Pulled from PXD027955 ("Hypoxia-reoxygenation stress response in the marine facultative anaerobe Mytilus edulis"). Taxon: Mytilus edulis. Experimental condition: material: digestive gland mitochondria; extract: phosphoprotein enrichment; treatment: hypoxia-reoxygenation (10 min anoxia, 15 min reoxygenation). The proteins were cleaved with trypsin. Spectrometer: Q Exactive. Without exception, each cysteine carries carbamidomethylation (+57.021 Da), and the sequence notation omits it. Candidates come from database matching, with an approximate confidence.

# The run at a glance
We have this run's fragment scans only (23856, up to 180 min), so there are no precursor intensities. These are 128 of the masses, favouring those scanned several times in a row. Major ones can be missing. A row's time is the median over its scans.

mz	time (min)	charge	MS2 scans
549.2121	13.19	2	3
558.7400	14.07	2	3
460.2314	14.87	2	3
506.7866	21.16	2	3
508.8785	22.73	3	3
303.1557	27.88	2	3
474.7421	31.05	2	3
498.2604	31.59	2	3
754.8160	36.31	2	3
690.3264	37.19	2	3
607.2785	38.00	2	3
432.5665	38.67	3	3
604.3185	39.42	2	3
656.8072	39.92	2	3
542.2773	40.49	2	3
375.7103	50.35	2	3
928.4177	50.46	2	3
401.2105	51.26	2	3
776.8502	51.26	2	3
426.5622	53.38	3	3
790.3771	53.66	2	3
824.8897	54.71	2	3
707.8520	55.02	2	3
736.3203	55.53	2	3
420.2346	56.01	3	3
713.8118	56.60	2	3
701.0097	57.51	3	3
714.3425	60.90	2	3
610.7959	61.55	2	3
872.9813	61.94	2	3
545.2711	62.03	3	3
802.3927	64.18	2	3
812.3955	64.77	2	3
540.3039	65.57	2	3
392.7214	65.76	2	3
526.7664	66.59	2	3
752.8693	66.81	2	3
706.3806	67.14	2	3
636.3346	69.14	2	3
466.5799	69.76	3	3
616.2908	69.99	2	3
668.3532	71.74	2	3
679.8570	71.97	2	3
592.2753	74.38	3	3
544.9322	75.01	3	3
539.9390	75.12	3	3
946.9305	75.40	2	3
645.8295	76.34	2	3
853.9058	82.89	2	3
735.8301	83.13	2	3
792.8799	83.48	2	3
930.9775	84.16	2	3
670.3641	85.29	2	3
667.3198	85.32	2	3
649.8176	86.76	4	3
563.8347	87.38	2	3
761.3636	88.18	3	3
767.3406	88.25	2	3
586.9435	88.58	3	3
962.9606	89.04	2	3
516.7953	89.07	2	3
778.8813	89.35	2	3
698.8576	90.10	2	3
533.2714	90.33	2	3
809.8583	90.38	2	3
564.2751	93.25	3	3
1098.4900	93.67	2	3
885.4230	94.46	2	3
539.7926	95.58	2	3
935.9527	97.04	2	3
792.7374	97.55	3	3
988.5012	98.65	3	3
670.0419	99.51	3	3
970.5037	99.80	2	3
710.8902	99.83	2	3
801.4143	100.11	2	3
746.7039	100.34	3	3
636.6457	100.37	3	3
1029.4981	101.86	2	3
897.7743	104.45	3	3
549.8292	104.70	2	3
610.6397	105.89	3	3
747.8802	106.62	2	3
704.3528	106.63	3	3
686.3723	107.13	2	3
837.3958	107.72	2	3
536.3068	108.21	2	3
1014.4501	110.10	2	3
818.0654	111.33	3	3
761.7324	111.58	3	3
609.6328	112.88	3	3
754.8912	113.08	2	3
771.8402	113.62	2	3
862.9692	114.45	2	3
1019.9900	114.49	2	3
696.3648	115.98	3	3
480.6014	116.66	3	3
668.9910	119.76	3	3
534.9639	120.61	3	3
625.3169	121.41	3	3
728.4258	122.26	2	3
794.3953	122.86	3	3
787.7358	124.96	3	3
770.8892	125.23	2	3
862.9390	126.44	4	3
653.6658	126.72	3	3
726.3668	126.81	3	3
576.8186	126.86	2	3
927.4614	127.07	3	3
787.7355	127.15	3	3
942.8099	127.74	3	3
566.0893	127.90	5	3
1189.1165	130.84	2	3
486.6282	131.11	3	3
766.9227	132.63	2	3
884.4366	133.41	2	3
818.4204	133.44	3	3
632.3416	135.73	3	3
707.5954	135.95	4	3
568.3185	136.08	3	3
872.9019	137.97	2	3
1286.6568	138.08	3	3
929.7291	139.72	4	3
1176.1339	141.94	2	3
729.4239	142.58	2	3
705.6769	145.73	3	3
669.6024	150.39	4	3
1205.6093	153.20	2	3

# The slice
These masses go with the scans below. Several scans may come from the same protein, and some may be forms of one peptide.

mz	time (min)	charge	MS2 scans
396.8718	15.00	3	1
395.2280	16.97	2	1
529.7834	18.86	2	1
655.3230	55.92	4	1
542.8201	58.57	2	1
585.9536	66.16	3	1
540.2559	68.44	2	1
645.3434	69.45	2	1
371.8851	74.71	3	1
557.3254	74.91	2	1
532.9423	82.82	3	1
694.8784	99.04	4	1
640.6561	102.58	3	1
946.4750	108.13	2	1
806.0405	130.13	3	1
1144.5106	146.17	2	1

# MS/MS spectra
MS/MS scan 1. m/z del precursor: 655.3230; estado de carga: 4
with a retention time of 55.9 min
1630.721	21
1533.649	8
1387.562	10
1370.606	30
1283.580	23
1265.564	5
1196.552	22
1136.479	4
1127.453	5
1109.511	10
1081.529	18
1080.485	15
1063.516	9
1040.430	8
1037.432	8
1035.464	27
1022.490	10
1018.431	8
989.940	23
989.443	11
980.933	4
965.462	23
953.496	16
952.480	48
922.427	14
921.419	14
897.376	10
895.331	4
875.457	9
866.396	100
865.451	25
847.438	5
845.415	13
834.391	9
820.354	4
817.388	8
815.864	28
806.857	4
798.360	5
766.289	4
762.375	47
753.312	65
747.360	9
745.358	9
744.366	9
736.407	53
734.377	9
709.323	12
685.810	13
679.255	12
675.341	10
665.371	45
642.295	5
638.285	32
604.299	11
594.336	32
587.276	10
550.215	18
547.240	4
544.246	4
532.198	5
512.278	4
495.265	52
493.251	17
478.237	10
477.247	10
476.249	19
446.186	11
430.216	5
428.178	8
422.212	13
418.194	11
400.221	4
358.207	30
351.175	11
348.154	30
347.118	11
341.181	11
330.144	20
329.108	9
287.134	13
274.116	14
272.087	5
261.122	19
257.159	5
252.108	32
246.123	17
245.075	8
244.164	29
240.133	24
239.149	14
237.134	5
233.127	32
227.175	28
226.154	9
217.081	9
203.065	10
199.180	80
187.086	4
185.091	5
Top hit: ILSAQKPSYPYSSDESEAAVHNPK
Posterior probability: 99%
What each peak is: y2 (244.164); y3 (358.207); y4 (495.265); y5 (594.336); y6 (665.371); y7 (736.407); y8 (865.451); y9 (952.480); y10 (1081.529); y11 (1196.552); y12 (1283.580); y12++ (642.295); y13 (1370.606); y13++ (685.810); y15 (1630.721); y15++ (815.864); y15+++ (544.246); y18++ (989.443); b2 (227.175); y2-H2O (226.154); y3-NH3 (341.181); y4-NH3 (478.237); y8-H2O (847.438); y10-H2O (1063.516); y12-H2O (1265.564); y15-H2O++ (806.857); y18-NH3++ (980.933); a2 (199.180); internal-SAQ (287.134); internal-PSY-H2O (330.144); internal-PSY (348.154); internal-VHN (351.175); internal-AVHN (422.212); internal-KPSY (476.249); internal-PYSSD (550.215); internal-PYSSDE (679.255); y18++ isotope (989.940)
Likely interfering peptide: GSSDVIDYNGER (2+), giving b4 (347.118); b5 (446.186); y5 (638.285); y6 (753.312); y7 (866.396); y8 (965.462); y9 (1080.485)

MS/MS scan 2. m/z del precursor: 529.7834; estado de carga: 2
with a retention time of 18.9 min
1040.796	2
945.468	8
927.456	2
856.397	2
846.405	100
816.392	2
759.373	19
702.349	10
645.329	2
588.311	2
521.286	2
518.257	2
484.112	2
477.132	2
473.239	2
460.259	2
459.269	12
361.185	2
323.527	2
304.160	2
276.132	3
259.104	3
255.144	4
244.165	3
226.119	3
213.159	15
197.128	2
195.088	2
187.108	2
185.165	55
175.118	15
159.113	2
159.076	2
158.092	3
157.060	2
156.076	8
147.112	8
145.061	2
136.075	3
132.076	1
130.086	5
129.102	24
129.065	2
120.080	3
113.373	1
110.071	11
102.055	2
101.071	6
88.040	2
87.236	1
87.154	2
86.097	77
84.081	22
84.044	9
Top hit: IVSGGGEGQVR
Posterior probability: 99%
What each peak is: y1 (175.118); y4 (459.269); y5 (588.311); y6 (645.329); y7 (702.349); y8 (759.373); y9 (846.405); y10 (945.468); y10++ (473.239); b2 (213.159); y1-NH3 (158.092); y10-H2O (927.456); a2 (185.165); internal-SG (145.061); internal-VS-CO (159.113); internal-VS (187.108); internal-SGGG (259.104); imm. E-H2O (84.044); imm. L/I (86.097); imm. Q (101.071); imm. E (102.055)

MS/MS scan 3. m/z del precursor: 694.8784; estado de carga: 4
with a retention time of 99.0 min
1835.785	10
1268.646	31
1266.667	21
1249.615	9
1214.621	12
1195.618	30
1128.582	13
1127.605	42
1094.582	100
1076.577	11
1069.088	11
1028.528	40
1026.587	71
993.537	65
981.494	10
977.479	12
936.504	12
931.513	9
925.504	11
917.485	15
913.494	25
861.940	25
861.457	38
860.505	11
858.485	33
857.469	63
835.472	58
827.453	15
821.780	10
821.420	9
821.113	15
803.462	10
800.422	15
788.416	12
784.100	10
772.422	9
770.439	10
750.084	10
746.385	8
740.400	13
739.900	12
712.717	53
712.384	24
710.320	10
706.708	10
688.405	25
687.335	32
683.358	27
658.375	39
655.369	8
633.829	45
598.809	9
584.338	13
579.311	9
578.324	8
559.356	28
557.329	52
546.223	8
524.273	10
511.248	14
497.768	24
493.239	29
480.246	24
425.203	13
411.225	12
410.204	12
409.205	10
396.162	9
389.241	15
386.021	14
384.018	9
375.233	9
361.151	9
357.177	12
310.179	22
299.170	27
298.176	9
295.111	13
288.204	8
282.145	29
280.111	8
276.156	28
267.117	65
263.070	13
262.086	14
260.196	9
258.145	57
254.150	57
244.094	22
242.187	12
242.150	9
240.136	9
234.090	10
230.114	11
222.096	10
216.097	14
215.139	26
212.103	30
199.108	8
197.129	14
Top hit: EGIQTITALKDQLVASNHAQTPAIEK
Posterior probability: 99%
What each peak is: y2 (276.156); y3 (389.241); y5 (557.329); y6 (658.375); y8 (857.469); y9++ (497.768); y11 (1195.618); y12 (1266.667); y12++ (633.829); y13++ (683.358); y14++ (739.900); y16++ (861.457); y17++ (925.504); y20+++ (712.384); y21+++ (750.084); y2-H2O (258.145); y12-NH3 (1249.615); b3-H2O (282.145); b4-H2O (410.204); b5-H2O (511.248); internal-GIQ (299.170); internal-DQL (357.177); internal-PAIE (411.225); y20+++ isotope (712.717); y14++ isotope (740.400)

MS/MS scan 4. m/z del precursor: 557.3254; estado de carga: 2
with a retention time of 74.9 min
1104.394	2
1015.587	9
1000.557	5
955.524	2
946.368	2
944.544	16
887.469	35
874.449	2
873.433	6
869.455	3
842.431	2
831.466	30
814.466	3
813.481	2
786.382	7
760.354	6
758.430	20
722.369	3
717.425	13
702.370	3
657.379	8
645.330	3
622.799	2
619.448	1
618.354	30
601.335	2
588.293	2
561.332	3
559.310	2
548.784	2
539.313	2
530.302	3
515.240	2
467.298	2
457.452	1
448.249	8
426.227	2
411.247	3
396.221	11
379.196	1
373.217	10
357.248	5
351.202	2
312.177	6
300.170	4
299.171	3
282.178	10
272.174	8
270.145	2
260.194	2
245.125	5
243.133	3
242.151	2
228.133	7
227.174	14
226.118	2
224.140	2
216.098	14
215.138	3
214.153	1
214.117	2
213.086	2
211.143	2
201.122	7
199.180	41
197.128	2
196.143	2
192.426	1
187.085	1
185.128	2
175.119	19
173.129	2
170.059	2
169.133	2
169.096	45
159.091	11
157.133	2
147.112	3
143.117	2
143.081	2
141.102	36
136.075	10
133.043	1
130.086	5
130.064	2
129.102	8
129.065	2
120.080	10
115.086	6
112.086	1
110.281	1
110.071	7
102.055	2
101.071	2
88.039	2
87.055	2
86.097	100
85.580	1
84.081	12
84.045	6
Top hit: LLETVFVHR
Posterior probability: 95%
What each peak is: y1 (175.119); y2 (312.177); y3 (411.247); y5 (657.379); y6 (758.430); y7 (887.469); y8 (1000.557); b2 (227.174); y7-H2O (869.455); a2 (199.180); imm. E-H2O (84.045); imm. L/I (86.097); imm. E (102.055); imm. H (110.071); imm. R-NH3 (112.086); imm. F (120.080)
Likely interfering peptide: PAINVGLSVSR (2+), giving b2 (169.096); b3 (282.178); b4 (396.221); y4 (448.249); y5 (561.332); y6 (618.354); y7 (717.425); y8 (831.466); y9 (944.544); y10 (1015.587)

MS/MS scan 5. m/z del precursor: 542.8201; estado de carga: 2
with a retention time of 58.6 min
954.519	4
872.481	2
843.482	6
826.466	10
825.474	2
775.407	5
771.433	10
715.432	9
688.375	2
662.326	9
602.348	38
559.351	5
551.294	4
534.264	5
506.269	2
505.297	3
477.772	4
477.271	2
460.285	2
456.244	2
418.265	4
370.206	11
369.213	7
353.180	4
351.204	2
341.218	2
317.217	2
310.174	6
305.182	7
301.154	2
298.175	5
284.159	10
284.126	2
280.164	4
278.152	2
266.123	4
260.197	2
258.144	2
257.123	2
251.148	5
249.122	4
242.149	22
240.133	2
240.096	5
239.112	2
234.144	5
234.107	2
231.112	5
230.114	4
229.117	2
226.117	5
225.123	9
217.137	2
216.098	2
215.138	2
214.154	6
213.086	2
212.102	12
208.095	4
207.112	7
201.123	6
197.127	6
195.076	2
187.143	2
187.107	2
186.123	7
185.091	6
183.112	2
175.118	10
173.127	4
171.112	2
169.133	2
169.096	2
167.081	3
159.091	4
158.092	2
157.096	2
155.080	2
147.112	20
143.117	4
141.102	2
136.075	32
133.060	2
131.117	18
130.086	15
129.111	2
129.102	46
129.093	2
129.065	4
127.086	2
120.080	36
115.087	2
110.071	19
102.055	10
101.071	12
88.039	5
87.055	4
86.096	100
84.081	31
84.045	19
Top hit: LQQIPSIASK
Posterior probability: 99%
What each peak is: y1 (147.112); y2 (234.144); y3 (305.182); y4 (418.265); y5 (505.297); y6 (602.348); y7 (715.432); y8 (843.482); b2 (242.149); b3 (370.206); y1-H2O (129.102); y1-NH3 (130.086); y8-H2O (825.474); y8-NH3 (826.466); y9-NH3 (954.519); y9-H2O++ (477.271); b2-NH3 (225.123); b3-NH3 (353.180); a2 (214.154); internal-IPS-H2O (280.164); internal-IPS (298.175); internal-PSIA (369.213); internal-PSIAS (456.244); imm. Q-NH3 (84.045); imm. K-NH3 (84.081); imm. L/I (86.096); imm. Q (101.071)

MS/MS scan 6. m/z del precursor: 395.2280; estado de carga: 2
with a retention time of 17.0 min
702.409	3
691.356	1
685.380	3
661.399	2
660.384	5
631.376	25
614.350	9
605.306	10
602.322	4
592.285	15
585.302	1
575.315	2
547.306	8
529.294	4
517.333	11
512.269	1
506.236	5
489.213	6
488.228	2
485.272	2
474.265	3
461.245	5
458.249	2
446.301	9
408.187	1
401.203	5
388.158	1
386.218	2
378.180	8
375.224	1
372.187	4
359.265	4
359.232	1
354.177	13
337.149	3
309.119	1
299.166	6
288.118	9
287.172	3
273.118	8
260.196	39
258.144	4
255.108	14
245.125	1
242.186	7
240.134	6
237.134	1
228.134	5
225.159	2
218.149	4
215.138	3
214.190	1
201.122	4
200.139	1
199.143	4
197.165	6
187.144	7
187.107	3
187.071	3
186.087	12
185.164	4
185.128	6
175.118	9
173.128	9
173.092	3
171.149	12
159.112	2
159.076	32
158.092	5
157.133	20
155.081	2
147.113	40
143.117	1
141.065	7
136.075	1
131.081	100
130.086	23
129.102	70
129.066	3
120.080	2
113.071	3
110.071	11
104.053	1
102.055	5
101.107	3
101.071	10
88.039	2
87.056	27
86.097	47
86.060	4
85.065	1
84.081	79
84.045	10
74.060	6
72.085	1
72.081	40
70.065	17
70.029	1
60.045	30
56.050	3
Top hit: SANASVLK
Posterior probability: 99%
What each peak is: y1 (147.113); y2 (260.196); y3 (359.265); y4 (446.301); y5 (517.333); y6 (631.376); y7 (702.409); b2 (159.076); b3 (273.118); y1-H2O (129.102); y1-NH3 (130.086); y2-H2O (242.186); y4-NH3++ (215.138); y6-NH3 (614.350); y7-NH3 (685.380); b2-H2O (141.065); b3-H2O (255.108); a1 (60.045); a2 (131.081); a3 (245.125); precursor-H2O++ (386.218); internal-AN-CO (158.092); internal-SV-CO (159.112); internal-AN (186.087); internal-SV (187.107); internal-ASV-H2O (240.134); internal-ASV (258.144); internal-NASV (372.187); imm. V (72.081); imm. K-NH3 (84.081); imm. L/I (86.097); imm. N (87.056); imm. K (101.107)

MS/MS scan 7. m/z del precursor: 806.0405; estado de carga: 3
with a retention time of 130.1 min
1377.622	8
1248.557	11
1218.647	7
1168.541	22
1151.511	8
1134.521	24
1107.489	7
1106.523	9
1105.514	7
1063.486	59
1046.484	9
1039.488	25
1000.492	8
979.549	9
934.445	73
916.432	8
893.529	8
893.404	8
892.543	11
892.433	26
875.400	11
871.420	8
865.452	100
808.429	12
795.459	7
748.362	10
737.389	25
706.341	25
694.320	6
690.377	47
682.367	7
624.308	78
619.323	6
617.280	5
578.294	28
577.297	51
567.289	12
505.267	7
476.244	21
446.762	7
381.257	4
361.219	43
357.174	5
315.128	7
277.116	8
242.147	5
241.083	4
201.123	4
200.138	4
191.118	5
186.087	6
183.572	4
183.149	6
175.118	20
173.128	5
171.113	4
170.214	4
Top hit: KASAFNSWFENAEEDLTDSVR
Posterior probability: 99%
What each peak is: y1 (175.118); y3 (361.219); y4 (476.244); y5 (577.297); y6 (690.377); y8 (934.445); y9 (1063.486); y10 (1134.521); y11 (1248.557); y12 (1377.622); b2 (200.138); b5 (505.267); b6 (619.323); b7 (706.341); b8 (892.433); b9 (1039.488); b10 (1168.541); y8-H2O (916.432); y9-NH3 (1046.484); b8-NH3 (875.400); b10-NH3 (1151.511); internal-NA (186.087); internal-FE (277.116); internal-ENA (315.128)

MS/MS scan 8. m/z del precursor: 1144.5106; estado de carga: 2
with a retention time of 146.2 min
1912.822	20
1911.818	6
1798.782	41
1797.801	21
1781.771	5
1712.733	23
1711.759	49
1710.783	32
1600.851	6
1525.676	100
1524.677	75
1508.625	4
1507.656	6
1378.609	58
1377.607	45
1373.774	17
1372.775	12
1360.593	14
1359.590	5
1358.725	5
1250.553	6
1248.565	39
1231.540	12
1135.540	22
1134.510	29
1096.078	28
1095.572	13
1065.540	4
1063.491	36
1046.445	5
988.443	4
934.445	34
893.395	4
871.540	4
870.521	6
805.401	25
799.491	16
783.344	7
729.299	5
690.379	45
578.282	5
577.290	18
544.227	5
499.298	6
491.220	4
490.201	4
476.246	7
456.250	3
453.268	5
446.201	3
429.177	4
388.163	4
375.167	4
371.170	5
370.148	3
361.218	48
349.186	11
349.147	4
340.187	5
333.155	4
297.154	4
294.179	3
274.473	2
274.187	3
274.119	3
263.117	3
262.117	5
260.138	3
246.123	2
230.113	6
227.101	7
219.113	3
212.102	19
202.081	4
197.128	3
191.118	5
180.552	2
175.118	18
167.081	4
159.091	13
Compared with scan 7, this peptide measures about 128.09 Da lighter. The peaks in common include that scan's y4, y5, y6, y8, y9, y10, y11 and y12. Moved by the same mass: that scan's b6 to 491.220 (b5 here).
Top hit: ASAFNSWFENAEEDLTDSVR
Posterior probability: 99%
What each peak is: y1 (175.118); y2 (274.187); y3 (361.218); y4 (476.246); y5 (577.290); y6 (690.379); y7 (805.401); y8 (934.445); y9 (1063.491); y10 (1134.510); y11 (1248.565); y12 (1377.607); y13 (1524.677); y14 (1710.783); y15 (1797.801); y16 (1911.818); b3 (230.113); b5 (491.220); y9-NH3 (1046.445); y11-NH3 (1231.540); y12-H2O (1359.590); y12-NH3 (1360.593); y13-NH3 (1507.656); b3-H2O (212.102); b8-H2O (893.395); internal-AF-CO (191.118); internal-NS (202.081); internal-AF (219.113); internal-SW-CO (246.123); internal-FN (262.117); internal-SW (274.119); internal-AFN (333.155); internal-FNS (349.147); internal-NSW-H2O (370.148); internal-NSW (388.163); imm. W (159.091); y12 isotope (1378.609); y13 isotope (1525.676)

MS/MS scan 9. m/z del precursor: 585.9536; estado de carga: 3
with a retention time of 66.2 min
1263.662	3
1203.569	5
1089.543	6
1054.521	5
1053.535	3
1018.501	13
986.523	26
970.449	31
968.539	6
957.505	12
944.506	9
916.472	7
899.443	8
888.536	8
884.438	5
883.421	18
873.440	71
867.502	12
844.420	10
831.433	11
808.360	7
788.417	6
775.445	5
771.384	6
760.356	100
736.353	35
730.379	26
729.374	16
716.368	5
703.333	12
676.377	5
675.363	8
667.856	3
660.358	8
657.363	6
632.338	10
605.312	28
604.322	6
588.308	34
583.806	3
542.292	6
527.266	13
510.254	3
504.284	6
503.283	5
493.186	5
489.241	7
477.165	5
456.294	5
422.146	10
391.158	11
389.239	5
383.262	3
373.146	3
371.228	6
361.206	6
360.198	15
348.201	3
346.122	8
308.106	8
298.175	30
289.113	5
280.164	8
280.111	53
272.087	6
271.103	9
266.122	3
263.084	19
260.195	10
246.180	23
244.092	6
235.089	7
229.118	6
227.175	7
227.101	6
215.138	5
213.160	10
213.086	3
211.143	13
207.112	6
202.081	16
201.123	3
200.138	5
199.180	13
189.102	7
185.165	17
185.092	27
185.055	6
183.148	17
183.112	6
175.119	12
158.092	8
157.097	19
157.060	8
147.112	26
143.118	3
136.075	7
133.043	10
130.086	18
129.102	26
Top hit: CFNAPLHQQALDDVK
Posterior probability: 99%
What each peak is: y1 (147.112); y2 (246.180); y3 (361.206); y6 (660.358); y7 (788.417); y8 (916.472); y9 (1053.535); y9++ (527.266); y10++ (583.806); y11 (1263.662); y11++ (632.338); y12++ (667.856); b2 (308.106); b3 (422.146); b4 (493.186); b6 (703.333); y1-H2O (129.102); y1-NH3 (130.086); y7-NH3 (771.384); y8-NH3 (899.443); y13-NH3++ (716.368); a1 (133.043); a2 (280.111); internal-PLH (348.201); internal-PLHQQ (604.322)
Likely interfering peptide: SPLLGDVEGQR (2+), giving y1 (175.119); b2 (185.092); b3 (298.175); y3 (360.198); y4 (489.241); y5 (588.308); y7 (760.356); y8 (873.440); y9 (986.523)

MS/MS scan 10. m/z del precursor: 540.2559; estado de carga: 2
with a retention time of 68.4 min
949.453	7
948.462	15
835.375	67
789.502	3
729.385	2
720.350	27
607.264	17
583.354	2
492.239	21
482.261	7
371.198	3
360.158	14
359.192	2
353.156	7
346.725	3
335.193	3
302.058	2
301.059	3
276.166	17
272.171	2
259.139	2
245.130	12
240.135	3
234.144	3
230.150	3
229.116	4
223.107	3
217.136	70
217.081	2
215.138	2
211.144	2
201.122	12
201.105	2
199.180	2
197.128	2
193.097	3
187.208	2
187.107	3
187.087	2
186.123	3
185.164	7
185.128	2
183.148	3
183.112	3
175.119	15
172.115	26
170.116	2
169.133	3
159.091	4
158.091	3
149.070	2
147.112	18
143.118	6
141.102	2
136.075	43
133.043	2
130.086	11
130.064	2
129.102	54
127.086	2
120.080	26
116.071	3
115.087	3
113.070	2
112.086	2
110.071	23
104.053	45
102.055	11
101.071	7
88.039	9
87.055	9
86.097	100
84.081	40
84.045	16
Top hit: MLDLDSETR
Posterior probability: 99%
What each peak is: y1 (175.119); y2 (276.166); y4 (492.239); y5 (607.264); y6 (720.350); y7 (835.375); y8 (948.462); b2 (245.130); b3 (360.158); y1-NH3 (158.091); y2-NH3 (259.139); a2 (217.136); internal-LD-CO (201.122); internal-SE (217.081); internal-LD (229.116); imm. E-H2O (84.045); imm. L/I (86.097); imm. D (88.039); imm. E (102.055); imm. M (104.053); imm. R-NH3 (112.086)

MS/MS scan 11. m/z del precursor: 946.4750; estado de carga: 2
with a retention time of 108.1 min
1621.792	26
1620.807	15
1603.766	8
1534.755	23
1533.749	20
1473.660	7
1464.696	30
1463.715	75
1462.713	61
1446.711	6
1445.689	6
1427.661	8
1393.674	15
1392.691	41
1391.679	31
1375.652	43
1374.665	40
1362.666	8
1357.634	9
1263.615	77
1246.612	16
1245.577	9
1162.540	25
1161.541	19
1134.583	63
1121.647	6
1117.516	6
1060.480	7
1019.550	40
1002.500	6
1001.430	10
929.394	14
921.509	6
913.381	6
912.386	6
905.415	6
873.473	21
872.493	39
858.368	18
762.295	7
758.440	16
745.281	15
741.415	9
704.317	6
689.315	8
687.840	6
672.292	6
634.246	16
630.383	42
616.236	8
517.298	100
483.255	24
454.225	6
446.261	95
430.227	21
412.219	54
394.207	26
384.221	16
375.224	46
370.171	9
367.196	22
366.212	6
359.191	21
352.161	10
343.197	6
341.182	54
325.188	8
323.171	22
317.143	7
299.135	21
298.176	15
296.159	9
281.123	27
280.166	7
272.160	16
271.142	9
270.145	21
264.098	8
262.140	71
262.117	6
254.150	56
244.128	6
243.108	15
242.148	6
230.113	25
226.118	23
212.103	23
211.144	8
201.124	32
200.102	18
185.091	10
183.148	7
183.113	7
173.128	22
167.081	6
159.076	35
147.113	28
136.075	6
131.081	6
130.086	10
Top hit: ASLSAAQEDFNQLAALDK
Posterior probability: 99%
What each peak is: y1 (147.113); y2 (262.140); y3 (375.224); y4 (446.261); y5 (517.298); y6 (630.383); y7 (758.440); y8 (872.493); y9 (1019.550); y10 (1134.583); y11 (1263.615); y12 (1391.679); y13 (1462.713); y14 (1533.749); b2 (159.076); b3 (272.160); b4 (359.191); b5 (430.227); b13 (1375.652); y1-NH3 (130.086); y2-H2O (244.128); y7-NH3 (741.415); y12-NH3 (1374.665); y13-NH3 (1445.689); y15-NH3 (1603.766); b3-H2O (254.150); b4-H2O (341.182); b5-H2O (412.219); b6-H2O (483.255); b13-H2O (1357.634); a2 (131.081); internal-SL-CO (173.128); internal-SL-H2O (183.113); internal-AQ (200.102); internal-SL (201.124); internal-SAA-H2O (212.103); internal-SAA (230.113); internal-QL (242.148); internal-NQ (243.108); internal-FN (262.117); internal-AAQ (271.142); internal-LSAA (343.197); internal-QLAA (384.221); y12 isotope (1392.691); y13 isotope (1463.715); y14 isotope (1534.755)

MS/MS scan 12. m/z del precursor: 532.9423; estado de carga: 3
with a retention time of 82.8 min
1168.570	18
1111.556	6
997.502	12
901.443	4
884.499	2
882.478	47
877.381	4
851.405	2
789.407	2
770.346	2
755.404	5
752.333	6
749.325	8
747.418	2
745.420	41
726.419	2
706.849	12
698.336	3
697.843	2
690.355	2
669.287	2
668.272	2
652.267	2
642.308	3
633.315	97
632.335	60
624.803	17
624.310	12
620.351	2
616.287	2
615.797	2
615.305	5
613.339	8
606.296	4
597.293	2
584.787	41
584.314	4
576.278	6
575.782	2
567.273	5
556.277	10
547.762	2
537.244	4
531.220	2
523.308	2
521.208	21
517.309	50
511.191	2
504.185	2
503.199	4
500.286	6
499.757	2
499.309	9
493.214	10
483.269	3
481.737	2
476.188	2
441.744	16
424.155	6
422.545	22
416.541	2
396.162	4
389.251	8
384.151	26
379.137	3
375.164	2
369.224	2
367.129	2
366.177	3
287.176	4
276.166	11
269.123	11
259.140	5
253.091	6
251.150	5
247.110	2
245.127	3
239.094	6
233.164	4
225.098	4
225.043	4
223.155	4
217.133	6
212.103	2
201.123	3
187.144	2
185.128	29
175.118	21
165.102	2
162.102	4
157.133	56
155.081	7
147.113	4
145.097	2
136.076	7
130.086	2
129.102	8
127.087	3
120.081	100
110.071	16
Top hit: ALFPGNDHIDQLTR
Posterior probability: 99%
What each peak is: y1 (175.118); y2 (276.166); y3 (389.251); y4 (517.309); y5 (632.335); y6 (745.420); y7 (882.478); y7++ (441.744); y8 (997.502); y9 (1111.556); y9++ (556.277); y10 (1168.570); y10++ (584.787); y11++ (633.315); y11+++ (422.545); y12++ (706.849); b2 (185.128); y2-NH3 (259.140); y4-NH3 (500.286); y5-NH3 (615.305); y9-NH3++ (547.762); y10-H2O++ (575.782); y10-NH3++ (576.278); y11-H2O++ (624.310); y11-NH3++ (624.803); y12-H2O++ (697.843); y12-NH3++ (698.336); a2 (157.133); internal-PG-CO (127.087); internal-PG (155.081); internal-FP-CO (217.133); internal-HI-CO (223.155); internal-DH-CO (225.098); internal-FP (245.127); internal-HI (251.150); internal-DH (253.091); internal-PGN (269.123); internal-DHI (366.177); internal-PGND (384.151); internal-GNDH (424.155); internal-PGNDH (521.208); imm. H (110.071); imm. F (120.081)

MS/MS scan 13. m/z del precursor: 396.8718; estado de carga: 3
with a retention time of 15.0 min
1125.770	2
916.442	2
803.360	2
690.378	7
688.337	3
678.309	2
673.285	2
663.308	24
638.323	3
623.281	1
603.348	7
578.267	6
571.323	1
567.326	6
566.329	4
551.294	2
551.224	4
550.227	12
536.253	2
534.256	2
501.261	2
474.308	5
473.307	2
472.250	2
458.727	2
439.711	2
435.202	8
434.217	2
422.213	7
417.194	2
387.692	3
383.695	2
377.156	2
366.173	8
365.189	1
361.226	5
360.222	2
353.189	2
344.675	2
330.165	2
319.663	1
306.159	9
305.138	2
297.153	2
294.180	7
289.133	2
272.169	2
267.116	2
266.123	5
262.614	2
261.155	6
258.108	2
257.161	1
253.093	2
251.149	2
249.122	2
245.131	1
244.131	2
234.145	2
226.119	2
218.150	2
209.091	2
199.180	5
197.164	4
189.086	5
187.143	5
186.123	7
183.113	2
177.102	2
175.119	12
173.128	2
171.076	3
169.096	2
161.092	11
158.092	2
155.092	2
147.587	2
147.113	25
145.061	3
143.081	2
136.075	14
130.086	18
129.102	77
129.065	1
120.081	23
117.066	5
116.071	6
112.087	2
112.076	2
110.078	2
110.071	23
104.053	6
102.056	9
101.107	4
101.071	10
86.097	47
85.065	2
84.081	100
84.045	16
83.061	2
Top hit: SGKLDHQEFK
Posterior probability: 99%
What each peak is: y1 (147.113); y2 (294.180); y5 (688.337); y5++ (344.675); y6 (803.360); y7 (916.442); y7++ (458.727); y9++ (551.294); b2 (145.061); b5 (501.261); b6 (638.323); b6++ (319.663); b7++ (383.695); y1-H2O (129.102); y1-NH3 (130.086); y4-NH3 (534.256); a2 (117.066); internal-LDH (366.173); imm. E-H2O (84.045); imm. K-NH3 (84.081); imm. L/I (86.097); imm. Q (101.071); imm. K (101.107); imm. E (102.056); imm. H (110.071); imm. F (120.081)

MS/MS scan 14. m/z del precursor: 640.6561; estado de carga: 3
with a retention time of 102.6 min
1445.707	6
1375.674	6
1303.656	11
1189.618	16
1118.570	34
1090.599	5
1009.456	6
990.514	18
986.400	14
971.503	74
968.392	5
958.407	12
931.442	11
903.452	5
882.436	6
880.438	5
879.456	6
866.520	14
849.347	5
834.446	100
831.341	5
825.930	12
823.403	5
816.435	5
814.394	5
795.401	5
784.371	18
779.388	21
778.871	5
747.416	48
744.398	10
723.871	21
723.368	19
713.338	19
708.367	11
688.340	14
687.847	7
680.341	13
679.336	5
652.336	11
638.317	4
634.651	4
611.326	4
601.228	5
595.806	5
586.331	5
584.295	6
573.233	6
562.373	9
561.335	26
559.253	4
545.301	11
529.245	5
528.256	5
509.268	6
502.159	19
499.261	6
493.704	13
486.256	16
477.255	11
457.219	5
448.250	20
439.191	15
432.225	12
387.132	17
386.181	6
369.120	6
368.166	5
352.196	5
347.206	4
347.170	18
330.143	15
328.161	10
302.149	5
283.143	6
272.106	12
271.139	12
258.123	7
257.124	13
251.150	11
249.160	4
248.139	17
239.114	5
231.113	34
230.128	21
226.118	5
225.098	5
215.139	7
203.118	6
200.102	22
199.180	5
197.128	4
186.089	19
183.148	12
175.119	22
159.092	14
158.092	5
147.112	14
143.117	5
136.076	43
Top hit: QFAQAANAFHSWLTATR
Posterior probability: 99%
What each peak is: y1 (175.119); y3 (347.206); y4 (448.250); y5 (561.335); y6 (747.416); y7 (834.446); y8 (971.503); y8++ (486.256); y9 (1118.570); y10 (1189.618); y11 (1303.656); y11++ (652.336); y12++ (687.847); y13 (1445.707); y13++ (723.368); b3 (347.170); y1-NH3 (158.092); y7-H2O (816.435); y8-H2O++ (477.255); y12-NH3++ (679.336); b2-H2O (258.123); b3-NH3 (330.143); b4-H2O (457.219); b5-H2O (528.256); b5-NH3 (529.245); b7-H2O (713.338); b8-H2O (784.371); b9-H2O (931.442); b14-NH3++ (778.871); b15-NH3++ (814.394); a2 (248.139); precursor-H2O+++ (634.651); internal-AN (186.089); internal-LT-H2O (197.128); internal-AQ (200.102); internal-LT (215.139); internal-HS (225.098); internal-AAN (257.124); internal-AQA (271.139); internal-AANA (328.161); imm. W (159.092); y13++ isotope (723.871)

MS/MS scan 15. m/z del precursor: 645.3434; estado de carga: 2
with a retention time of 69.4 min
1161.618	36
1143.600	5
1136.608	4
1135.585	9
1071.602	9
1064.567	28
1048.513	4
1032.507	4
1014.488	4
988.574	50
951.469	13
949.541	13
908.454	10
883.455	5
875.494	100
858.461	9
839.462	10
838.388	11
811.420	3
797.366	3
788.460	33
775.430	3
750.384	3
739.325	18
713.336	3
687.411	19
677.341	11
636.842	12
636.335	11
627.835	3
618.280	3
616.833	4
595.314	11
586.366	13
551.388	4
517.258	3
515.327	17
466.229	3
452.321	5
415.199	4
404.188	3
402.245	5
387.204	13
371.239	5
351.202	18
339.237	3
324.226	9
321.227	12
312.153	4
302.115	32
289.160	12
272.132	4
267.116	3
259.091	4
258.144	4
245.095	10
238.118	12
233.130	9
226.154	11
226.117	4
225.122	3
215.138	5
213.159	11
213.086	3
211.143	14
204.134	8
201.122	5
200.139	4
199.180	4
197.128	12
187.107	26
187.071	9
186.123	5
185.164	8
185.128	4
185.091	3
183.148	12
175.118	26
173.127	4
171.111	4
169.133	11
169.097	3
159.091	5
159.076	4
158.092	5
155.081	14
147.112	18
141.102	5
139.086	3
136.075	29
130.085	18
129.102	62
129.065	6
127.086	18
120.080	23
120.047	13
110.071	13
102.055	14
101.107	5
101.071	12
Top hit: GPM(+15.99)ISTTALINR
Posterior probability: 90%
What each peak is: y1 (175.118); y2 (289.160); y3 (402.245); y4 (515.327); y5 (586.366); y6 (687.411); y7 (788.460); y8 (875.494); y9 (988.574); y11++ (616.833); b2 (155.081); b3 (302.115); b4 (415.199); y1-NH3 (158.092); y2-NH3 (272.132); y8-NH3 (858.461); b3-CH4SO (238.118); a2 (127.086); a4 (387.204); precursor-H2O++ (636.335); precursor-H2O++ isotope (636.842)
Likely interfering peptide: KPLLVSADDFGK (2+), giving y1 (147.112); y2 (204.134); b2 (226.154); b3 (339.237); y3 (351.202); b4 (452.321); y4 (466.229); b5 (551.388); y7 (739.325); y8 (838.388); y9 (951.469); b11 (1143.600); y11 (1161.618)

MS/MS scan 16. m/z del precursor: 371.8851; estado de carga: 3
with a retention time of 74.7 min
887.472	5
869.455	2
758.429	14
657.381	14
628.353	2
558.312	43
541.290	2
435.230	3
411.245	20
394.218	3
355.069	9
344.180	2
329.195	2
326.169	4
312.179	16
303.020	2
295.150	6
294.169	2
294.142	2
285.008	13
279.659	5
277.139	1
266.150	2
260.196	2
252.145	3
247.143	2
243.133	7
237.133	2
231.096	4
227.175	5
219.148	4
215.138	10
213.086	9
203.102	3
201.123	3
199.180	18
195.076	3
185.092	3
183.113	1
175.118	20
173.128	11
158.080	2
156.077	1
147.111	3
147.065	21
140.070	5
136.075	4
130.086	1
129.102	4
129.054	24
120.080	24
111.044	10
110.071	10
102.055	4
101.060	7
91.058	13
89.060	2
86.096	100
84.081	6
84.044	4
The same neutral mass as scan 4, at another charge and at about the same time. Shared peaks include scan 4's b2, y1, y2, y3, y5, y6 and y7.
Top hit: LLETVFVHR
Posterior probability: 99%
What each peak is: y1 (175.118); y2 (312.179); y3 (411.245); y4 (558.312); y4++ (279.659); y5 (657.381); y5++ (329.195); y6 (758.429); y7 (887.472); b2 (227.175); y2-NH3 (295.150); y3-NH3 (394.218); y4-NH3 (541.290); y7-H2O (869.455); y7-H2O++ (435.230); a2 (199.180); internal-TV-CO (173.128); internal-TV-H2O (183.113); internal-TV (201.123); internal-ET-CO (203.102); internal-ET-H2O (213.086); internal-LE-CO (215.138); internal-VF-CO (219.148); internal-ET (231.096); internal-VH (237.133); internal-LE (243.133); internal-VF (247.143); internal-LET-H2O (326.169); internal-LET (344.180); imm. E-H2O (84.044); imm. L/I (86.096); imm. E (102.055); imm. H (110.071); imm. F (120.080)

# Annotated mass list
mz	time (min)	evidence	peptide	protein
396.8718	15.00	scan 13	SGKLDHQEFK	SPTA (A0A8S3VPR9)
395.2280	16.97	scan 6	SANASVLK	Rho GTPase-activating protein 1,Rho GTPase-activating protein 68F,Rho GTPase-activating protein 8 (A0A8S3PZ14)
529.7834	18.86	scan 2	IVSGGGEGQVR	Mitochondrial Rho GTPase 1-A,Cilia- and flagella-associated protein 52 (A0A8S3T5F2)
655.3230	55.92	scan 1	ILSAQKPSYPYSSDESEAAVHNPK	Rho GTPase-activating protein 1,Rho GTPase-activating protein 68F,Rho GTPase-activating protein 8 (A0A8S3PZ14)
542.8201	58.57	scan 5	LQQIPSIASK	Large ribosomal subunit protein mL39 (A0A8S3V1X5)
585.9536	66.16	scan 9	CFNAPLHQQALDDVK	Mitochondrial Rho GTPase 1-A,Cilia- and flagella-associated protein 52 (A0A8S3T5F2)
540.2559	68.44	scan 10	MLDLDSETR	mitogen-activated protein kinase (A0A8S3TJ04)
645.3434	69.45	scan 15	GPM(+15.99)ISTTALINR	Large ribosomal subunit protein mL39 (A0A8S3V1X5)
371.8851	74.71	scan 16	LLETVFVHR	very-long-chain enoyl-CoA reductase (A0A8S3R6L9)
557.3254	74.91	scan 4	LLETVFVHR	very-long-chain enoyl-CoA reductase (A0A8S3R6L9)
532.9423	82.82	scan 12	ALFPGNDHIDQLTR	mitogen-activated protein kinase (A0A8S3TJ04)
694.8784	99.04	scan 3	EGIQTITALKDQLVASNHAQTPAIEK	SPTA (A0A8S3VPR9)
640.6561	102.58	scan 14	QFAQAANAFHSWLTATR	SPTA (A0A8S3VPR9)
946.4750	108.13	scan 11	ASLSAAQEDFNQLAALDK	SPTA (A0A8S3VPR9)
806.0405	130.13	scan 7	KASAFNSWFENAEEDLTDSVR	SPTA (A0A8S3VPR9)
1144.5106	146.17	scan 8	ASAFNSWFENAEEDLTDSVR	SPTA (A0A8S3VPR9)

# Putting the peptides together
- Scans 1 and 6: 2 peptides of Rho GTPase-activating protein 1,Rho GTPase-activating protein 68F,Rho GTPase-activating protein 8 (MEDL_4475, A0A8S3PZ14). These scans cover residues 96-119 and 162-169 of its 311 residues.
- Scans 2 and 9: 2 peptides of Mitochondrial Rho GTPase 1-A,Cilia- and flagella-associated protein 52 (MEDL_42041, A0A8S3T5F2). These scans cover residues 485-499 and 561-571 of its 727 residues.
- Scans 3, 7, 8, 11, 13 and 14: 6 peptides of SPTA (MEDL_68699, A0A8S3VPR9). These scans cover residues 95-120, 163-183, 202-219, 258-274 and 383-392 of its 515 residues.
- Scans 5 and 15: 2 peptides of Large ribosomal subunit protein mL39 (MEDL_63005, A0A8S3V1X5). These scans cover residues 287-296 and 317-328 of its 476 residues.
- Scans 10 and 12: 2 peptides of mitogen-activated protein kinase (MEDL_46140, A0A8S3TJ04). These scans cover residues 222-235 and 289-297 of its 352 residues.